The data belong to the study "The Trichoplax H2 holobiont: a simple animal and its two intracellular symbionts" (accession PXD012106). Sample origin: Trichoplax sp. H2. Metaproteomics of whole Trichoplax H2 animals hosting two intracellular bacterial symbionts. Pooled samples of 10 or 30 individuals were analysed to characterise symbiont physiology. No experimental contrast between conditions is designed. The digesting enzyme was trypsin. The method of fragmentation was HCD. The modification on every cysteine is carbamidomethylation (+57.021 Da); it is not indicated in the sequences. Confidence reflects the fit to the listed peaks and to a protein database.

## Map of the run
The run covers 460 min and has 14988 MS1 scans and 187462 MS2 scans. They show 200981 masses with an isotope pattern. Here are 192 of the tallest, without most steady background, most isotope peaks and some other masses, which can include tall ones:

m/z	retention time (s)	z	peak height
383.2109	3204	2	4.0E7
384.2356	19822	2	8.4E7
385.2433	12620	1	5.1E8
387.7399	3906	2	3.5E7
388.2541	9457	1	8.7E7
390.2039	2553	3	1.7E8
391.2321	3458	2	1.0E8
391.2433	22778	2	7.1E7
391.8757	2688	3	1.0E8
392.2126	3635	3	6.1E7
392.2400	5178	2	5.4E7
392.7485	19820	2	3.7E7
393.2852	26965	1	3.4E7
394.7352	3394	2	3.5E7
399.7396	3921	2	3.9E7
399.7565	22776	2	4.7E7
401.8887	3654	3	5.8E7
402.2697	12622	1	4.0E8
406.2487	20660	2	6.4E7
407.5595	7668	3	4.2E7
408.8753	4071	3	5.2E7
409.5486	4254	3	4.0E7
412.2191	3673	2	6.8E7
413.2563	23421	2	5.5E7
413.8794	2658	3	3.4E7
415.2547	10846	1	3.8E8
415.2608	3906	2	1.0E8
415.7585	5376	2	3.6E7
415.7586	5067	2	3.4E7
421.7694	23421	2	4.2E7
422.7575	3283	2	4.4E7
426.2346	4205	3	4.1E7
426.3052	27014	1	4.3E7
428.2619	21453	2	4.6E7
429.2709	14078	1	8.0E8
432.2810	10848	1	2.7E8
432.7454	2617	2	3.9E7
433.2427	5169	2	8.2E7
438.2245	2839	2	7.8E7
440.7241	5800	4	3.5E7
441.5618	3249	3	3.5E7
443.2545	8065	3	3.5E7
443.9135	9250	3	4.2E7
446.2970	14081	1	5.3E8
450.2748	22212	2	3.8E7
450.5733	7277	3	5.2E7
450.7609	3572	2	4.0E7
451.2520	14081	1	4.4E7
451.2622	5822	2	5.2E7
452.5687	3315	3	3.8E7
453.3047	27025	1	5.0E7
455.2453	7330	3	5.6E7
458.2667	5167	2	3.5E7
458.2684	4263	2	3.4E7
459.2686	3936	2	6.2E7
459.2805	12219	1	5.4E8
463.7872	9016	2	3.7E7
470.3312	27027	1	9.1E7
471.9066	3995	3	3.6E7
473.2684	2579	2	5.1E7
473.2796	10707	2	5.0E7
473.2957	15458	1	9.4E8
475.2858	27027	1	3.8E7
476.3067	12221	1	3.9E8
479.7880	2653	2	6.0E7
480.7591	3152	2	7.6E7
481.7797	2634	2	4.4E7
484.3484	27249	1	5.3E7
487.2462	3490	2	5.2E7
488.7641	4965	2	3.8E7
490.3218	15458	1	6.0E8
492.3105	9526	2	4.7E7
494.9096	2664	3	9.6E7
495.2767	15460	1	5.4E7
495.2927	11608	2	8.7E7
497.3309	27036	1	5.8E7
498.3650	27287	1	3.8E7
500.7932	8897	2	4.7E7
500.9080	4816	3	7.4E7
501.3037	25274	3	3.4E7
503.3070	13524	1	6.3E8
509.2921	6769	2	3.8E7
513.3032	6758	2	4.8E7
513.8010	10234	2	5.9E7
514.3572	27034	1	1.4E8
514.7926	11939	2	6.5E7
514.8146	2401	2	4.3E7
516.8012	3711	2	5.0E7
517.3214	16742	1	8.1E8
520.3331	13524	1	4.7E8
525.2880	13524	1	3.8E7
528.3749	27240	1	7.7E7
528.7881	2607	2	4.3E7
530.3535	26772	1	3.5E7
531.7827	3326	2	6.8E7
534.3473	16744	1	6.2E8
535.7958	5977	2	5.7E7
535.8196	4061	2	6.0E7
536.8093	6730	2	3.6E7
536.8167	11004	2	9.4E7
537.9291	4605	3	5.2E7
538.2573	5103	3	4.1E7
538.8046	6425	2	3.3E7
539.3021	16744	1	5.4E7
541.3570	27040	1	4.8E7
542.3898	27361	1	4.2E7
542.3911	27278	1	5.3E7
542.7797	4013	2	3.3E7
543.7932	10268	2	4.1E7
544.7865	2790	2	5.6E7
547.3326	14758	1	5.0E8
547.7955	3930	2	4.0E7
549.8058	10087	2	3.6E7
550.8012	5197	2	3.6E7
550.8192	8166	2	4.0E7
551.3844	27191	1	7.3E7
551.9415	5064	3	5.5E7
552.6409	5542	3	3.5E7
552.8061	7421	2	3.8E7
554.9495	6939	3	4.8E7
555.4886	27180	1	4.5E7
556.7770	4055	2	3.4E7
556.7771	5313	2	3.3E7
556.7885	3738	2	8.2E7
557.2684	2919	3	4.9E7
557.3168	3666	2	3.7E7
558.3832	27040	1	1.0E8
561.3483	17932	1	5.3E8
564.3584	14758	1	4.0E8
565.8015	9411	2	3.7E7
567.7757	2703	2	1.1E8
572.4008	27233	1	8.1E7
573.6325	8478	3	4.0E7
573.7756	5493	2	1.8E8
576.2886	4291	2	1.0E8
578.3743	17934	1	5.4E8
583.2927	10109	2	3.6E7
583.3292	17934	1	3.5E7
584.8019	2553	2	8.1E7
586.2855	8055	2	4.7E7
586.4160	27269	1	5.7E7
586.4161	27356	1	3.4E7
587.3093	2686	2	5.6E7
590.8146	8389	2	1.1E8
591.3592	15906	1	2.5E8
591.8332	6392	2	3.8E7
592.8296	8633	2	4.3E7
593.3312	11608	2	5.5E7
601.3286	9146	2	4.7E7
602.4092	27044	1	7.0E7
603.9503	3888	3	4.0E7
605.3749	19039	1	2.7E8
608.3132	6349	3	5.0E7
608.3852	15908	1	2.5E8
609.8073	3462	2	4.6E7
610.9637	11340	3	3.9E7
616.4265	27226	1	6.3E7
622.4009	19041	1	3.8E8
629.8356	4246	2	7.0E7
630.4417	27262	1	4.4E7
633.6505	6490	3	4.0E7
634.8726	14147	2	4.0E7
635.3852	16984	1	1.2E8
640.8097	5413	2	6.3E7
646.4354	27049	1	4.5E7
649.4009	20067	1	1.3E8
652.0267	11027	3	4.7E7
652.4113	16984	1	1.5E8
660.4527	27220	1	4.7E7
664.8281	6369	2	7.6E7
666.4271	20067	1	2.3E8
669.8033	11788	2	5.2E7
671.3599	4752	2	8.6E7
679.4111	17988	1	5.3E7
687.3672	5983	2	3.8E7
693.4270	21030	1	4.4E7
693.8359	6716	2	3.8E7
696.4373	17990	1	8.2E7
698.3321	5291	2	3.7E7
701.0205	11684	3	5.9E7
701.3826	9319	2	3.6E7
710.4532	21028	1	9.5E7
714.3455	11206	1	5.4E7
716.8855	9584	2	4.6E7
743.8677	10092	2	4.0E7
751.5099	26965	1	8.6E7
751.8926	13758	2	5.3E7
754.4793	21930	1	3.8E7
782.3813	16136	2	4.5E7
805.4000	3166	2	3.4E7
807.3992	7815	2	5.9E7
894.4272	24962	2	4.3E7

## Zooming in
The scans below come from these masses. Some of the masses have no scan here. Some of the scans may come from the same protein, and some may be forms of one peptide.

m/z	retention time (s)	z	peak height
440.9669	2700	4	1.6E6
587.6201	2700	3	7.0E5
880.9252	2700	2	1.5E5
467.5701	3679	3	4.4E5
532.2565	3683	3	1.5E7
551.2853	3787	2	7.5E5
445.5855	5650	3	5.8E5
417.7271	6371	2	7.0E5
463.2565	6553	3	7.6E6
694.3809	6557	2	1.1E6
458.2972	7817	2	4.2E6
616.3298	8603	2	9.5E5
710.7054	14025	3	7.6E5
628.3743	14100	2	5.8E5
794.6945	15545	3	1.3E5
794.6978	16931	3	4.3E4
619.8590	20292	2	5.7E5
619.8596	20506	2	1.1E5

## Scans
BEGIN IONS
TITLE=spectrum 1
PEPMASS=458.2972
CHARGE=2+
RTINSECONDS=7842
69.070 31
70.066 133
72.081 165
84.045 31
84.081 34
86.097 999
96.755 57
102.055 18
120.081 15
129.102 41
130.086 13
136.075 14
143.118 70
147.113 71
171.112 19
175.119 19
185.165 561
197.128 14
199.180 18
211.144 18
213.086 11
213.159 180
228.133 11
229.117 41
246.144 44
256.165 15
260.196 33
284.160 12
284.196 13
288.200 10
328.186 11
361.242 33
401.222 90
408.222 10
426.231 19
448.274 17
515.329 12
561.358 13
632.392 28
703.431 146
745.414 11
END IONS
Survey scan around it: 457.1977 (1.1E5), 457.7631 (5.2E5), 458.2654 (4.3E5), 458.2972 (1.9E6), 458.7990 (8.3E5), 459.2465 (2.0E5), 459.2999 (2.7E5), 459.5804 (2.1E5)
Fragment ions: 72.081 [imm(V)] | 84.081 [imm(K-NH3)] | 86.097 [imm(L/I)] | 129.102 [y1-H2O] | 130.086 [y1-NH3] | 143.118 [internal VA-CO] | 147.113 [y1] | 171.112 [internal VA] | 185.165 [a2] | 213.159 [b2] | 256.165 [internal AAL] | 260.196 [y2] | 284.196 [b3] | 361.242 [y3] | 448.274 [y4] | 561.358 [y5] | 632.392 [y6] | 703.431 [y7]
Sequence: IVAALSTIK (prob. 99%)
Source protein: Phosphoglycerate kinase (TRIADDRAFT_63295, B3RX85, Trichoplax adhaerens)

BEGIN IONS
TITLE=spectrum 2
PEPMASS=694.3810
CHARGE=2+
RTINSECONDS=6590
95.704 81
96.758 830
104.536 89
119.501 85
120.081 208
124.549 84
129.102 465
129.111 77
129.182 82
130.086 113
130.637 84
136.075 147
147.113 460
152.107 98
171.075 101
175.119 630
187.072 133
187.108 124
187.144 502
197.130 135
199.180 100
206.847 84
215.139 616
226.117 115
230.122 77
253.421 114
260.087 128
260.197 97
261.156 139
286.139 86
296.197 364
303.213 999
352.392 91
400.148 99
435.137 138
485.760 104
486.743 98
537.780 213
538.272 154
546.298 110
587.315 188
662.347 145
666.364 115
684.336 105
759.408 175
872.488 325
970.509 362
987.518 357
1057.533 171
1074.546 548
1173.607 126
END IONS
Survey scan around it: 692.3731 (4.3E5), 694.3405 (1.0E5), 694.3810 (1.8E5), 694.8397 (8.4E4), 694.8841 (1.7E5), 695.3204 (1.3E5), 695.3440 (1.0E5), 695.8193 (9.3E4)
Fragment ions: 129.111 [imm(R)] | 175.119 [y1] | 187.108 [internal VS] | 187.144 [a2] | 197.130 [b2-H2O] | 215.139 [b2] | 296.197 [b3-H2O] | 303.213 [y2] | 485.760 [y8-NH3 2+] | 537.780 [y9 2+] | 546.298 [y4] | 587.315 [y10 2+] | 759.408 [y6] | 872.488 [y7] | 970.509 [b9] | 987.518 [y8] | 1057.533 [y9-NH3] | 1074.546 [y9] | 1173.607 [y10]
Sequence: LTVSDLNVQDKR (prob. 99%)
Source protein: Phosphoglycerate kinase (TRIADDRAFT_63295, B3RX85, Trichoplax adhaerens)

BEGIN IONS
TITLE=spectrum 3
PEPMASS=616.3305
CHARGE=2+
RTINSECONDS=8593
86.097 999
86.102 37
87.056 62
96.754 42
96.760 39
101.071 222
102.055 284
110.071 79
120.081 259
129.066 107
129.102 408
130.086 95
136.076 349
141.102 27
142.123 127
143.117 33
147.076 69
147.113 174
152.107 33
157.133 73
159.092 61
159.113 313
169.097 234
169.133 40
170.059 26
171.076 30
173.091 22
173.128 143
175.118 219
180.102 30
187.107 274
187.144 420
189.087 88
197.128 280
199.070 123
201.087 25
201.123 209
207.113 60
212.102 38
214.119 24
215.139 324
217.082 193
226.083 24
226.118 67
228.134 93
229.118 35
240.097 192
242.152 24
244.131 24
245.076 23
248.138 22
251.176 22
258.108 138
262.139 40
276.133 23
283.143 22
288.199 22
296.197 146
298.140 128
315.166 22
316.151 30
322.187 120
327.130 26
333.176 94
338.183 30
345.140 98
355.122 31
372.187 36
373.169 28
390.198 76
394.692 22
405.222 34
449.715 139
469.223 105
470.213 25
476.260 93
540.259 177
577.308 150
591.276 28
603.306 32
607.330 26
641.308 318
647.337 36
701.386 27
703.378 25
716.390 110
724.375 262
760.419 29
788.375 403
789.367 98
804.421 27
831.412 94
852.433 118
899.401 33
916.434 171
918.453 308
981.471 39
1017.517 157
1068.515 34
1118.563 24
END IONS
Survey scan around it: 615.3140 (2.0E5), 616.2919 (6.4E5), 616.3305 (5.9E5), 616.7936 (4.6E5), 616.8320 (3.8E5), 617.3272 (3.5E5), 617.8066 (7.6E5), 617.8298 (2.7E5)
Compared with scan 2, the neutral mass is about 156.10 Da lighter. Shared peaks include that scan's b2. Shifted by that mass: scan 2's y2 to 147.113 (y1 here), y4 to 390.198 (y3 here), y6 to 603.306 (y5 here), y7 to 716.390 (y6 here), y8 to 831.412 (y7 here).
Fragment ions: 86.097 [imm(L/I)] | 87.056 [imm(N)] | 101.071 [imm(Q)] | 129.102 [y1-H2O] | 130.086 [y1-NH3] | 147.113 [y1] | 187.144 [a2] | 197.128 [b2-H2O] | 215.139 [b2] | 244.131 [y2-H2O] | 262.139 [y2] | 296.197 [b3-H2O] | 372.187 [y3-H2O] | 373.169 [y3-NH3] | 390.198 [y3] | 603.306 [y5] | 607.330 [prec-H2O 2+] | 716.390 [y6] | 831.412 [y7] | 918.453 [y8] | 1017.517 [y9] | 1068.515 [b10-NH3] | 1118.563 [y10]
Sequence: LTVSDLNVQDK (prob. 99%)
Source protein: Phosphoglycerate kinase (TRIADDRAFT_63295, B3RX85, Trichoplax adhaerens)
Probable co-eluting peptide: VSEQFTAM[+15.9949]FR/2 at m/z 616.29, with 175.118 [y1] | 187.107 [b2] | 316.151 [b3] | 322.187 [y2] | 469.223 [y3] | 540.259 [y4] | 591.276 [b5] | 641.308 [y5] | 788.375 [y6] | 916.434 [y7]

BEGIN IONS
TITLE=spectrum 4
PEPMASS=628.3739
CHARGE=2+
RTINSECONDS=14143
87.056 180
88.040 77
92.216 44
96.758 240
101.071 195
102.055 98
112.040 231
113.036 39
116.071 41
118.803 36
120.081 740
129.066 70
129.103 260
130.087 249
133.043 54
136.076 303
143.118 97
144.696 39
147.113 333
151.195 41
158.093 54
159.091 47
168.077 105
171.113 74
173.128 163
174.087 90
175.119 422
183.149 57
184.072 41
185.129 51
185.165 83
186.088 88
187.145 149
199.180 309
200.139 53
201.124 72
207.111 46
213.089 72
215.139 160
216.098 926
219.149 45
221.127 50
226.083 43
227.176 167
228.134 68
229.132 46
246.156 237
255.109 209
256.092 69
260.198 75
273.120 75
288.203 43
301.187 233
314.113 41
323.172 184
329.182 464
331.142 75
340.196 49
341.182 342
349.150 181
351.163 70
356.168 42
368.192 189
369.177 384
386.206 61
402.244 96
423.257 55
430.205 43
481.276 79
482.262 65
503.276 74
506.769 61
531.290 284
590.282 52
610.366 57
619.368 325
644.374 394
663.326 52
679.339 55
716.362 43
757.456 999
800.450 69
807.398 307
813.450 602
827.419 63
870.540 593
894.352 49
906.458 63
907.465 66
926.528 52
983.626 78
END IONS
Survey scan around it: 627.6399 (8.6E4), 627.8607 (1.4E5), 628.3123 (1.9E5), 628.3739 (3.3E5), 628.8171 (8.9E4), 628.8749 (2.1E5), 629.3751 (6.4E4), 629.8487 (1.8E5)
Fragment ions: 87.056 [imm(N)] | 101.071 [a1] | 102.055 [imm(E)] | 158.093 [a2] | 168.077 [b2-H2O] | 175.119 [y1] | 186.088 [b2] | 255.109 [b3-H2O] | 256.092 [b3-NH3] | 273.120 [b3] | 288.203 [y2] | 368.192 [b4-H2O] | 369.177 [b4-NH3] | 386.206 [b4] | 402.244 [y3] | 481.276 [b5-H2O] | 482.262 [b5-NH3] | 531.290 [y4] | 619.368 [prec-H2O 2+] | 644.374 [y5] | 757.456 [y6] | 870.540 [y7] | 983.626 [y8]
Sequence: QGSIILLENLR (prob. 99%)
Source protein: Phosphoglycerate kinase (TRIADDRAFT_63295, B3RX85, Trichoplax adhaerens)

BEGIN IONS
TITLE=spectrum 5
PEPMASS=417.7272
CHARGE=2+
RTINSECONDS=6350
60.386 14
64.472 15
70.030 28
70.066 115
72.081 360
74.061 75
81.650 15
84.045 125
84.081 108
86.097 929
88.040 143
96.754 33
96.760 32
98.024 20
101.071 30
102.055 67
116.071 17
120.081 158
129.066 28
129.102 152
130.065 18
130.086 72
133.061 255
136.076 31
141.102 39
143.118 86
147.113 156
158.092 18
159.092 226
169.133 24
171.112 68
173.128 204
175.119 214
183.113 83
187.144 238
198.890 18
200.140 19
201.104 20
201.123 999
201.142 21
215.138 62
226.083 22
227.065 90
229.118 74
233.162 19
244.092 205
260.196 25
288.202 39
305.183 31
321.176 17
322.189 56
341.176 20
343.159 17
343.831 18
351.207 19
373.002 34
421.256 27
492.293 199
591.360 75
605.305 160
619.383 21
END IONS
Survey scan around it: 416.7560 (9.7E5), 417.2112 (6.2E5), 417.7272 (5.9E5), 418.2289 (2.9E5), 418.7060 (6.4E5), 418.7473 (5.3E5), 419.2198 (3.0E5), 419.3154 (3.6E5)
Fragment ions: 72.081 [imm(V)] | 84.045 [imm(Q-NH3)] | 88.040 [a1] | 101.071 [imm(Q)] | 120.081 [imm(F)] | 158.092 [y1-NH3] | 175.119 [y1] | 226.083 [b2-H2O] | 227.065 [b2-NH3] | 244.092 [b2] | 322.189 [y2] | 343.159 [b3] | 421.256 [y3] | 492.293 [y4] | 591.360 [y5]
Sequence: DQVAVFR (prob. 70%) or another sequence or form (prob. 30%)
Source protein: Phosphoglycerate kinase (TRIADDRAFT_63295, B3RX85, Trichoplax adhaerens), if the peptide is right

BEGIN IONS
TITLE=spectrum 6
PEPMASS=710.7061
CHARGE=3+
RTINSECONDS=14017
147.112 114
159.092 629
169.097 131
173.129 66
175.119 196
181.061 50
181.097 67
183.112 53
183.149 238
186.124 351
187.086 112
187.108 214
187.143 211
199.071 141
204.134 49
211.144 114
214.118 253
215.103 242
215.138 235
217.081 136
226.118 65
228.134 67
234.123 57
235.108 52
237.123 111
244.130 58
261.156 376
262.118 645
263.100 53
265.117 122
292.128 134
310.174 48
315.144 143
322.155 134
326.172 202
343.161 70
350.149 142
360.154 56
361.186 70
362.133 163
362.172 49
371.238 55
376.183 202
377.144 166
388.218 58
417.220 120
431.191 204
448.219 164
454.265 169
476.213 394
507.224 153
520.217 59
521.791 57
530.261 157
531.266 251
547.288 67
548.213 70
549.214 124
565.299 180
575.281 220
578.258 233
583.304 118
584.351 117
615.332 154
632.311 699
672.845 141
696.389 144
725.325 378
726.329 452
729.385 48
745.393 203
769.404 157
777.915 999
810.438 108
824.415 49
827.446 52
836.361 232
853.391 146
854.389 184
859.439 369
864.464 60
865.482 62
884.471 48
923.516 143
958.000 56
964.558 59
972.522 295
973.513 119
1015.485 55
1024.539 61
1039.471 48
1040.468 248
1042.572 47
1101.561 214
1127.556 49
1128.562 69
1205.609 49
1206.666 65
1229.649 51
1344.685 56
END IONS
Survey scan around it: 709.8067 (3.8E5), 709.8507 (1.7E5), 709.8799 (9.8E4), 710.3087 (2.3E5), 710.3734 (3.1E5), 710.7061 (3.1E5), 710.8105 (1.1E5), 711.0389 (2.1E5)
Fragment ions: 175.119 [y1] | 187.108 [a2] | 215.103 [b2] | 326.172 [internal PLD] | 361.186 [internal FNV] | 362.172 [b3] | 377.144 [internal DFN] | 417.220 [y3] | 448.219 [a4] | 454.265 [internal PLDK] | 476.213 [b4] | 531.266 [y4] | 547.288 [a5] | 575.281 [b5] | 583.304 [internal PLDKE] | 615.332 [y10 2+] | 632.311 [y5] | 672.845 [y11 2+] | 696.389 [internal PLDKEL] | 729.385 [y12 2+] | 745.393 [y6] | 769.404 [y13-NH3 2+] | 777.915 [y13 2+] | 827.446 [y14 2+] | 859.439 [y7] | 884.471 [y15 2+] | 958.000 [y16 2+] | 972.522 [y8] | 1101.561 [y9] | 1229.649 [y10] | 1344.685 [y11]
Sequence: VDFNVPLDKELNITNNQR picked at isotope +1 (prob. 99%)
Source protein: Phosphoglycerate kinase (TRIADDRAFT_63295, B3RX85, Trichoplax adhaerens)

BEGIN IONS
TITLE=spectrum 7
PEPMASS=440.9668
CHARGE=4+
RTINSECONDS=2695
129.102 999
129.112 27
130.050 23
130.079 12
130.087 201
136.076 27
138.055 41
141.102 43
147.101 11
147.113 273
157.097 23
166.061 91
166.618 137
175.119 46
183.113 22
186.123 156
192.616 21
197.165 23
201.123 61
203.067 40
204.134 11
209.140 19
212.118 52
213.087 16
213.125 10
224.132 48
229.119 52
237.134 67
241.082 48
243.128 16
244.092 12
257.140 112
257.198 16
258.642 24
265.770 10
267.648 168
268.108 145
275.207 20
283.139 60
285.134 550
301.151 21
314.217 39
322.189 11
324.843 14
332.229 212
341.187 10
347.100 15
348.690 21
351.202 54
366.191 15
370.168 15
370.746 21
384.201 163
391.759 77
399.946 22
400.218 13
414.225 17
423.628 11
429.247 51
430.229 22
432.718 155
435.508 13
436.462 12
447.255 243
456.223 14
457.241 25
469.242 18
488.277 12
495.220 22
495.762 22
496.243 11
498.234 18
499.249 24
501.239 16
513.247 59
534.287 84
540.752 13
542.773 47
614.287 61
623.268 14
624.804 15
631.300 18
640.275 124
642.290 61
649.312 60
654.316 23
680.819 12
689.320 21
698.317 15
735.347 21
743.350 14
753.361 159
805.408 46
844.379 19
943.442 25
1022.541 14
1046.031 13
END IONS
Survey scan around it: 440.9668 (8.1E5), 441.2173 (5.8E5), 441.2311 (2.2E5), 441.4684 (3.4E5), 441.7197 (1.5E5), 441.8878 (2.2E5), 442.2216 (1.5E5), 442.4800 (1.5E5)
Fragment ions: 129.102 [y1-H2O] | 130.087 [y1-NH3] | 147.113 [y1] | 157.097 [internal GV] | 166.618 [y3 2+] | 186.123 [internal GK] | 201.123 [internal VE-CO] | 203.067 [internal DS] | 209.140 [internal HV-CO] | 224.132 [y4 2+] | 229.119 [internal VE] | 237.134 [internal HV] | 257.140 [a2] | 257.198 [y2-H2O] | 258.642 [y5-H2O 2+] | 267.648 [y5 2+] | 275.207 [y2] | 285.134 [b2] | 301.151 [internal N[+0.9840]GK] | 314.217 [y3-H2O] | 332.229 [y3] | 366.191 [b3-H2O] | 384.201 [b3] | 400.218 [internal KGVD] | 429.247 [y4-H2O] | 430.229 [y4-NH3] | 436.462 [prec-H2O 4+] | 447.255 [y4] | 495.220 [internal HVEE] | 495.762 [y10 2+] | 498.234 [b9-H2O 2+] | 513.247 [b4] | 534.287 [y5] | 614.287 [b11 2+] | 624.804 [y12 2+] | 631.300 [y6-H2O] | 642.290 [b5] | 649.312 [y6] | 680.819 [y13-NH3 2+] | 689.320 [y13 2+] | 805.408 [y8]
Sequence: FHVEEEGKGVDSN[+0.9840]GKK (prob. 99%)
Source protein: Phosphoglycerate kinase (TRIADDRAFT_63295, B3RX85, Trichoplax adhaerens)

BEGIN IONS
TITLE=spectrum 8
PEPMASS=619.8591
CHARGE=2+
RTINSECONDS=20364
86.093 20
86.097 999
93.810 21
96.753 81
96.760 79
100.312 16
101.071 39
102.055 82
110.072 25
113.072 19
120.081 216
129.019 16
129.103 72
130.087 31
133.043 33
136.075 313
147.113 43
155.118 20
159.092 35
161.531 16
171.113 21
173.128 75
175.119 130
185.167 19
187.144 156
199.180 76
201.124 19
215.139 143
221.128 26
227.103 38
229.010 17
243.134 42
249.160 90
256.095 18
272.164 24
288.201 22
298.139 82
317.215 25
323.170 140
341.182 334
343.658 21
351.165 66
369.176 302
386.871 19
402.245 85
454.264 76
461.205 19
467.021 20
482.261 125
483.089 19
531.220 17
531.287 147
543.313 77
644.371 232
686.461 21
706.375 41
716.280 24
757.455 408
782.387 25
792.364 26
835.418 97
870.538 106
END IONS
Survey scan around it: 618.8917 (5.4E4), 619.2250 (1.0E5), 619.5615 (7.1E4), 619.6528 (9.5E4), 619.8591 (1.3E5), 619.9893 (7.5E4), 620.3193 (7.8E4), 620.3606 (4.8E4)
Relative to scan 4, the neutral mass is about 17.03 Da lighter. Shared peaks include that scan's y1, y2, y3, y4, y5, y6 and y7. Shifted by that mass: scan 4's b3 to 256.095, b4 to 369.176.
Fragment ions: 86.097 [imm(L/I)] | 101.071 [imm(Q)] | 102.055 [imm(E)] | 173.128 [internal SI-CO] | 175.119 [y1] | 201.124 [internal SI] | 215.139 [internal LE-CO] | 243.134 [internal LE] | 256.095 [b3] | 288.201 [y2] | 341.182 [a4] | 351.165 [b4-H2O] | 369.176 [b4] | 402.245 [y3] | 454.264 [a5] | 482.261 [b5] | 531.287 [y4] | 644.371 [y5] | 757.455 [y6] | 870.538 [y7]
Sequence: [-17.0265]-QGSIILLENLR (prob. 99%)
Source protein: Phosphoglycerate kinase (TRIADDRAFT_63295, B3RX85, Trichoplax adhaerens)

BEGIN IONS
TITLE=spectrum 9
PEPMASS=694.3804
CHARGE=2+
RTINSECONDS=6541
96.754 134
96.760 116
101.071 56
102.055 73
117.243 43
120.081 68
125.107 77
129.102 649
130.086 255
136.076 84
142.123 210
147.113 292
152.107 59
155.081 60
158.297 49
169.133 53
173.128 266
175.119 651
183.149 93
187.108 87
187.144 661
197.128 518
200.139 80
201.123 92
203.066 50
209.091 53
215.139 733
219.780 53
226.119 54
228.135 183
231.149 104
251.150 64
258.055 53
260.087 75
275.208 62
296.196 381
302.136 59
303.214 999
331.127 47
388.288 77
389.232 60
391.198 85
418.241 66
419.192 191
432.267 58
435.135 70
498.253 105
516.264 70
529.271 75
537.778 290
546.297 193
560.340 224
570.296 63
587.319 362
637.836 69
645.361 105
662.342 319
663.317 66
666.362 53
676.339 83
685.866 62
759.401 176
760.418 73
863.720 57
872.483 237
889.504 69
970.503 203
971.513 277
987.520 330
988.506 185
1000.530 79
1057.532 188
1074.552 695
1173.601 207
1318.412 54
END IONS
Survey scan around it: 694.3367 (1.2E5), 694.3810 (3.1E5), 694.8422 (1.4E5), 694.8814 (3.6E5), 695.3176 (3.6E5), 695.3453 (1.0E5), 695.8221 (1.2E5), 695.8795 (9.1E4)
Same precursor as scan 2. Recurring here: that scan's y4, y6, y7, y8, y9, y9 2+, y10 and y10 2+.
Fragment ions: 101.071 [imm(Q)] | 173.128 [internal TV-CO] | 175.119 [y1] | 187.108 [internal VS] | 187.144 [a2] | 197.128 [b2-H2O] | 200.139 [internal LN-CO] | 201.123 [internal TV] | 203.066 [internal SD] | 215.139 [b2] | 228.135 [internal LN] | 296.196 [b3-H2O] | 302.136 [internal VSD] | 303.214 [y2] | 418.241 [y3] | 498.253 [b5-H2O] | 516.264 [b5] | 529.271 [y4-NH3] | 537.778 [y9 2+] | 546.297 [y4] | 587.319 [y10 2+] | 637.836 [y11 2+] | 645.361 [y5] | 685.866 [prec-NH3 2+] | 759.401 [y6] | 872.483 [y7] | 970.503 [b9] | 987.520 [y8] | 1057.532 [y9-NH3] | 1074.552 [y9] | 1173.601 [y10]
Sequence: LTVSDLNVQDKR (prob. 99%)
Source protein: Phosphoglycerate kinase (TRIADDRAFT_63295, B3RX85, Trichoplax adhaerens)

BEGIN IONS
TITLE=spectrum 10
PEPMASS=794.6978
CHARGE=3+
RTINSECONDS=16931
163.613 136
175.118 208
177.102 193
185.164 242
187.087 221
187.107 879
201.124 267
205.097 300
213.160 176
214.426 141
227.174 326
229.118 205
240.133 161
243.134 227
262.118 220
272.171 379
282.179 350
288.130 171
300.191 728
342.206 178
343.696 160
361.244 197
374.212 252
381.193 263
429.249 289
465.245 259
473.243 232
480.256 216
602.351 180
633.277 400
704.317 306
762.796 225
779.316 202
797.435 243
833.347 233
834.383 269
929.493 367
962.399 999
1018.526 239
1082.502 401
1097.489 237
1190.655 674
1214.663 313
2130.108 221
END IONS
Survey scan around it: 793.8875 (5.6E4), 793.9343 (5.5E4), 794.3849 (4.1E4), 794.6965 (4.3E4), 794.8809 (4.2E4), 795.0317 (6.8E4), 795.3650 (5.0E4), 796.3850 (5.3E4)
Fragment ions: 175.118 [y1] | 187.107 [b2] | 272.171 [y2] | 282.179 [b3-H2O] | 300.191 [b3] | 429.249 [b4-H2O] | 473.243 [y4] | 633.277 [y5] | 704.317 [y6] | 833.347 [y7] | 962.399 [y8]
Sequence: SVIFLDDCVGQSVEEACSNPR (prob. 90%)
Source protein: Phosphoglycerate kinase (TRIADDRAFT_63295, B3RX85, Trichoplax adhaerens)

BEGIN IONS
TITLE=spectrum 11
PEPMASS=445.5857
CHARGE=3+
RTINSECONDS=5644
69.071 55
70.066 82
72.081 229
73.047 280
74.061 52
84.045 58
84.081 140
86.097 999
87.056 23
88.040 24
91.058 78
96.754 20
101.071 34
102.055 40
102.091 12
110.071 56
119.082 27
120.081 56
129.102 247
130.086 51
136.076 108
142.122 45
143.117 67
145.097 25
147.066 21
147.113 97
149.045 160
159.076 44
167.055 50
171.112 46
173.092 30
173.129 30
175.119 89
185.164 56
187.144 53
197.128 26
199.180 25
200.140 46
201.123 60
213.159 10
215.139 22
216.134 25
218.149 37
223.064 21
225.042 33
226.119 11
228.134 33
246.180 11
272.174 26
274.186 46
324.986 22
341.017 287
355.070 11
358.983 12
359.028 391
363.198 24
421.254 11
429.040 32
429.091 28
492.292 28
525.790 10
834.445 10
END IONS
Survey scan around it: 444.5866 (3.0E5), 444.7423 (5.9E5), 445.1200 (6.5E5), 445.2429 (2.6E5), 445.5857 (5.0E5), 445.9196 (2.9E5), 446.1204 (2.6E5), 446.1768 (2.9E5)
Fragment ions: 72.081 [imm(V)] | 74.061 [imm(T)] | 84.045 [imm(Q-NH3)] | 84.081 [imm(K-NH3)] | 86.097 [imm(L/I)] | 88.040 [imm(D)] | 101.071 [imm(Q)] | 120.081 [imm(F)] | 175.119 [y1] | 187.144 [a2] | 197.128 [b2-H2O] | 215.139 [b2] | 421.254 [y3] | 492.292 [y4] | 834.445 [y7]
Sequence: ITASKDQVAVFR (prob. 90%)
Source protein: Phosphoglycerate kinase (TRIADDRAFT_63295, B3RX85, Trichoplax adhaerens)

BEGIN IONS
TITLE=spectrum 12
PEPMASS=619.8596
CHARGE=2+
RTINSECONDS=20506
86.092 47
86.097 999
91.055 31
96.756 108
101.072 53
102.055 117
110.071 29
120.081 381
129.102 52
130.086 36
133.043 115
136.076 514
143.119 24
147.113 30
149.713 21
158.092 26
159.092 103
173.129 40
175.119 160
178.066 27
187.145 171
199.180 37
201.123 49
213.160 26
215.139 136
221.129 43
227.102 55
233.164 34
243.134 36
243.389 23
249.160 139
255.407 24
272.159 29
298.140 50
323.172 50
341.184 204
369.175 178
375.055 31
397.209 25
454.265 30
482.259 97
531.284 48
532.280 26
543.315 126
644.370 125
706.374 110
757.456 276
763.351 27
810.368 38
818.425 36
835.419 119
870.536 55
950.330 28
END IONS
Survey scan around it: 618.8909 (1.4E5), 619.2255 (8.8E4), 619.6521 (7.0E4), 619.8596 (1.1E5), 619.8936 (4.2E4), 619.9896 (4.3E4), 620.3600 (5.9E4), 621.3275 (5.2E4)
The same precursor as scan 8, but 2 min later. Recurring here: that scan's b4, b5, y1, y4, y5, y6 and y7.
Fragment ions: 86.097 [imm(L/I)] | 101.072 [imm(Q)] | 102.055 [imm(E)] | 158.092 [y1-NH3] | 175.119 [y1] | 341.184 [a4] | 369.175 [b4] | 454.265 [a5] | 482.259 [b5] | 531.284 [y4] | 644.370 [y5] | 757.456 [y6] | 870.536 [y7]
Sequence: [-17.0265]-QGSIILLENLR (prob. 99%)
Source protein: Phosphoglycerate kinase (TRIADDRAFT_63295, B3RX85, Trichoplax adhaerens)

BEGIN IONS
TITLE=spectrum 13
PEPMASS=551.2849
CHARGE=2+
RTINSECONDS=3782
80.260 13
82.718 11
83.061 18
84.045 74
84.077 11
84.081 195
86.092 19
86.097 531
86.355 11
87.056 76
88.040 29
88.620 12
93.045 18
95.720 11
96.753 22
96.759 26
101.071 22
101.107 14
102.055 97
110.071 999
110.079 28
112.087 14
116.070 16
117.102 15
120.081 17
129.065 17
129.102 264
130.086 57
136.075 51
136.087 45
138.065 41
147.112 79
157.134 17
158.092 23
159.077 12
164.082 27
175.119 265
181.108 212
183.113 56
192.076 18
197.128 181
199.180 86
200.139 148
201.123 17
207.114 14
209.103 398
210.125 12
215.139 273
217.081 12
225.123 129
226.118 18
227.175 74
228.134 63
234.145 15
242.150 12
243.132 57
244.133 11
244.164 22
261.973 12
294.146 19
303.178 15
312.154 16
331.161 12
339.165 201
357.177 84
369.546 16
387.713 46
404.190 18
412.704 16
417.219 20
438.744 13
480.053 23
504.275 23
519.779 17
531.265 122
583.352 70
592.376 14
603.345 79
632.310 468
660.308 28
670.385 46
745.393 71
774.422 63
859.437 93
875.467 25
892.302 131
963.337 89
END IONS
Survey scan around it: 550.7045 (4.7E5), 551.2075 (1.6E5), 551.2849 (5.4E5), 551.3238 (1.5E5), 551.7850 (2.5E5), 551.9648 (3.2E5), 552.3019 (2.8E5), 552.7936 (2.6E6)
Fragment ions: 84.045 [imm(E-H2O)] | 86.097 [imm(L/I)] | 87.056 [imm(N)] | 101.071 [imm(Q)] | 102.055 [a1] | 112.087 [imm(R-NH3)] | 158.092 [y1-NH3] | 175.119 [y1] | 215.139 [a2] | 225.123 [b2-H2O] | 243.132 [b2] | 303.178 [y2] | 339.165 [b3-H2O] | 357.177 [b3] | 417.219 [y3] | 531.265 [y4] | 632.310 [y5] | 745.393 [y6] | 859.437 [y7]
Sequence: ELNITNNQR (prob. 99%)
Source protein: Phosphoglycerate kinase (TRIADDRAFT_63295, B3RX85, Trichoplax adhaerens)

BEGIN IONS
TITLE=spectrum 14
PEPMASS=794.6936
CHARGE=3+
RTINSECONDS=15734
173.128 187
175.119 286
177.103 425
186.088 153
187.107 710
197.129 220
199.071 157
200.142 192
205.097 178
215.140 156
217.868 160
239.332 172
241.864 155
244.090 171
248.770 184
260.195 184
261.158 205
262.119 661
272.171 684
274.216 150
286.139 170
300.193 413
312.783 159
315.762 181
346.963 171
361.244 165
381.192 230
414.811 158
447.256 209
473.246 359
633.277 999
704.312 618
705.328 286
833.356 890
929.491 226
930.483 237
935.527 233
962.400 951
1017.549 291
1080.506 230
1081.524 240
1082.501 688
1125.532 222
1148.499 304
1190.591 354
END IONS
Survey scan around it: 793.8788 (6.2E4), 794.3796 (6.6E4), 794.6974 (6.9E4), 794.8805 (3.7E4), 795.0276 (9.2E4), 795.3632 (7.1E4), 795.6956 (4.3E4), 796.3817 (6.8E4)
The same precursor as scan 10, but 20 min earlier. The peaks in common include that scan's b3, y1, y2, y4, y5, y6, y7 and y8.
Fragment ions: 175.119 [y1] | 186.088 [internal GQ] | 187.107 [b2] | 261.158 [internal IF] | 272.171 [y2] | 300.193 [b3] | 447.256 [b4] | 473.246 [y4] | 633.277 [y5] | 704.312 [y6] | 833.356 [y7] | 962.400 [y8] | 1148.499 [y10]
Sequence: SVIFLDDCVGQSVEEACSNPR (prob. 99%)
Source protein: Phosphoglycerate kinase (TRIADDRAFT_63295, B3RX85, Trichoplax adhaerens)

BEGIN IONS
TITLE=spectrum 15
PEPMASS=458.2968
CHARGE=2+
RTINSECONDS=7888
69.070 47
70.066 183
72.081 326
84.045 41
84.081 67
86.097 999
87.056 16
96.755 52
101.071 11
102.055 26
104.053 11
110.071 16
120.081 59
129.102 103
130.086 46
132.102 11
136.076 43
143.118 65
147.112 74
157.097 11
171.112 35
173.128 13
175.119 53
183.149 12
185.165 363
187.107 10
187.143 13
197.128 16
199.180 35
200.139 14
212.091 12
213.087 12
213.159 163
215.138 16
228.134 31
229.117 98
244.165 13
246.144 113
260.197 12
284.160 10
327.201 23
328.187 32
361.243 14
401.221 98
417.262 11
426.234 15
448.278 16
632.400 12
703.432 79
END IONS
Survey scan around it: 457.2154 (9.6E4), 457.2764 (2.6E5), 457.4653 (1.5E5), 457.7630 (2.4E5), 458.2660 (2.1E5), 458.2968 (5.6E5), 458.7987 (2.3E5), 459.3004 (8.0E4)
The same precursor as scan 1. The peaks in common include that scan's b2, y1, y2, y3, y4, y6 and y7.
Fragment ions: 72.081 [imm(V)] | 84.081 [imm(K-NH3)] | 86.097 [imm(L/I)] | 129.102 [y1-H2O] | 130.086 [y1-NH3] | 143.118 [internal VA-CO] | 147.112 [y1] | 171.112 [internal VA] | 185.165 [a2] | 187.143 [internal TI-CO] | 197.128 [internal TI-H2O] | 213.159 [b2] | 215.138 [internal TI] | 260.197 [y2] | 361.243 [y3] | 448.278 [y4] | 632.400 [y6] | 703.432 [y7]
Sequence: IVAALSTIK (prob. 99%)
Source protein: Phosphoglycerate kinase (TRIADDRAFT_63295, B3RX85, Trichoplax adhaerens)

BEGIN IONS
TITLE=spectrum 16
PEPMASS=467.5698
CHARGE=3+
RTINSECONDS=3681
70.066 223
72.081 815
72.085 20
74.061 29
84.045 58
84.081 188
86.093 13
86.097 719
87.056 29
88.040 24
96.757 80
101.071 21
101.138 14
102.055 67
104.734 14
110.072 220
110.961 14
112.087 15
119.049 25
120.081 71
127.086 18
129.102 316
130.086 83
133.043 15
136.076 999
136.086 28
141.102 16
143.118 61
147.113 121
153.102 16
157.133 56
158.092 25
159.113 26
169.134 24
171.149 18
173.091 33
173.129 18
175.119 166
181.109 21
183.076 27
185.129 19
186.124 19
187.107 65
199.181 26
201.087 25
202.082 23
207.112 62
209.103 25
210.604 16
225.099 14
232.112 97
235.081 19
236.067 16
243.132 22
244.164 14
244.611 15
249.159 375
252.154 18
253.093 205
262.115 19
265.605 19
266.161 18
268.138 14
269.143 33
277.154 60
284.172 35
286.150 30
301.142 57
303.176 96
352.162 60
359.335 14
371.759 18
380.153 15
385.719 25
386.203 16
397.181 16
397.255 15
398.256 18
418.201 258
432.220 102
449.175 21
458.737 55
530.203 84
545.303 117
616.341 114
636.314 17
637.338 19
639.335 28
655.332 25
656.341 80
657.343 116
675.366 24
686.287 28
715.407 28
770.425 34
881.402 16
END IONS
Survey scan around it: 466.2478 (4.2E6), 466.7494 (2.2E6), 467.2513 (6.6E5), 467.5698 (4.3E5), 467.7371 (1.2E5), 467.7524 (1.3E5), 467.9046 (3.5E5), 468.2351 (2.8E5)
Fragment ions: 72.081 [imm(V)] | 84.045 [imm(E-H2O)] | 86.097 [imm(L/I)] | 101.071 [imm(Q)] | 102.055 [imm(E)] | 110.072 [imm(H)] | 112.087 [imm(R-NH3)] | 158.092 [y1-NH3] | 175.119 [y1] | 181.109 [a2] | 209.103 [b2] | 265.605 [b5 2+] | 268.138 [a3] | 286.150 [y2-NH3] | 303.176 [y2] | 432.220 [y3] | 530.203 [b5] | 545.303 [y4] | 616.341 [y5] | 686.287 [b7] | 715.407 [y6]
Sequence: AHSSM[+15.9949]VGVALEQR (prob. 99%)
Source protein: Phosphoglycerate kinase (TRIADDRAFT_63295, B3RX85, Trichoplax adhaerens)

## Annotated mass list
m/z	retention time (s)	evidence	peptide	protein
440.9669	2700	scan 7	FHVEEEGKGVDSN[+0.9840]GKK	Phosphoglycerate kinase (B3RX85)
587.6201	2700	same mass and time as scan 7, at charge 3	FHVEEEGKGVDSN[+0.9840]GKK	Phosphoglycerate kinase (B3RX85)
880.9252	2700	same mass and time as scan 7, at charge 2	FHVEEEGKGVDSN[+0.9840]GKK	Phosphoglycerate kinase (B3RX85)
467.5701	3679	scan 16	AHSSM[+15.9949]VGVALEQR	Phosphoglycerate kinase (B3RX85)
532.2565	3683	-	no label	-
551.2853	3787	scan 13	ELNITNNQR	Phosphoglycerate kinase (B3RX85)
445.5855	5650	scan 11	ITASKDQVAVFR	Phosphoglycerate kinase (B3RX85)
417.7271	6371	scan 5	DQVAVFR (uncertain)	Phosphoglycerate kinase (B3RX85), if the peptide is right
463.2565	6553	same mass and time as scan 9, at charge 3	LTVSDLNVQDKR	Phosphoglycerate kinase (B3RX85)
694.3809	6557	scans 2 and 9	LTVSDLNVQDKR	Phosphoglycerate kinase (B3RX85)
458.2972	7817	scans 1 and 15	IVAALSTIK	Phosphoglycerate kinase (B3RX85)
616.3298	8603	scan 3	LTVSDLNVQDK	Phosphoglycerate kinase (B3RX85)
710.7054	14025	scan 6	VDFNVPLDKELNITNNQR picked at isotope +1	Phosphoglycerate kinase (B3RX85)
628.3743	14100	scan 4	QGSIILLENLR	Phosphoglycerate kinase (B3RX85)
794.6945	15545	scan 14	SVIFLDDCVGQSVEEACSNPR	Phosphoglycerate kinase (B3RX85)
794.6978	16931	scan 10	SVIFLDDCVGQSVEEACSNPR	Phosphoglycerate kinase (B3RX85)
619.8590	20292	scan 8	[-17.0265]-QGSIILLENLR	Phosphoglycerate kinase (B3RX85)
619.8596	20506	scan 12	[-17.0265]-QGSIILLENLR	Phosphoglycerate kinase (B3RX85)

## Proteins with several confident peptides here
- Scans 1, 2, 3, 4, 6, 7, 8, 9, 10, 11, 12, 13, 14, 15 and 16: 10 peptides of Phosphoglycerate kinase (TRIADDRAFT_63295, B3RX85, Trichoplax adhaerens). These scans cover residues 4-15, 20-46, 89-148 and 169-181 of its 415 residues. Scan 5 may belong here too.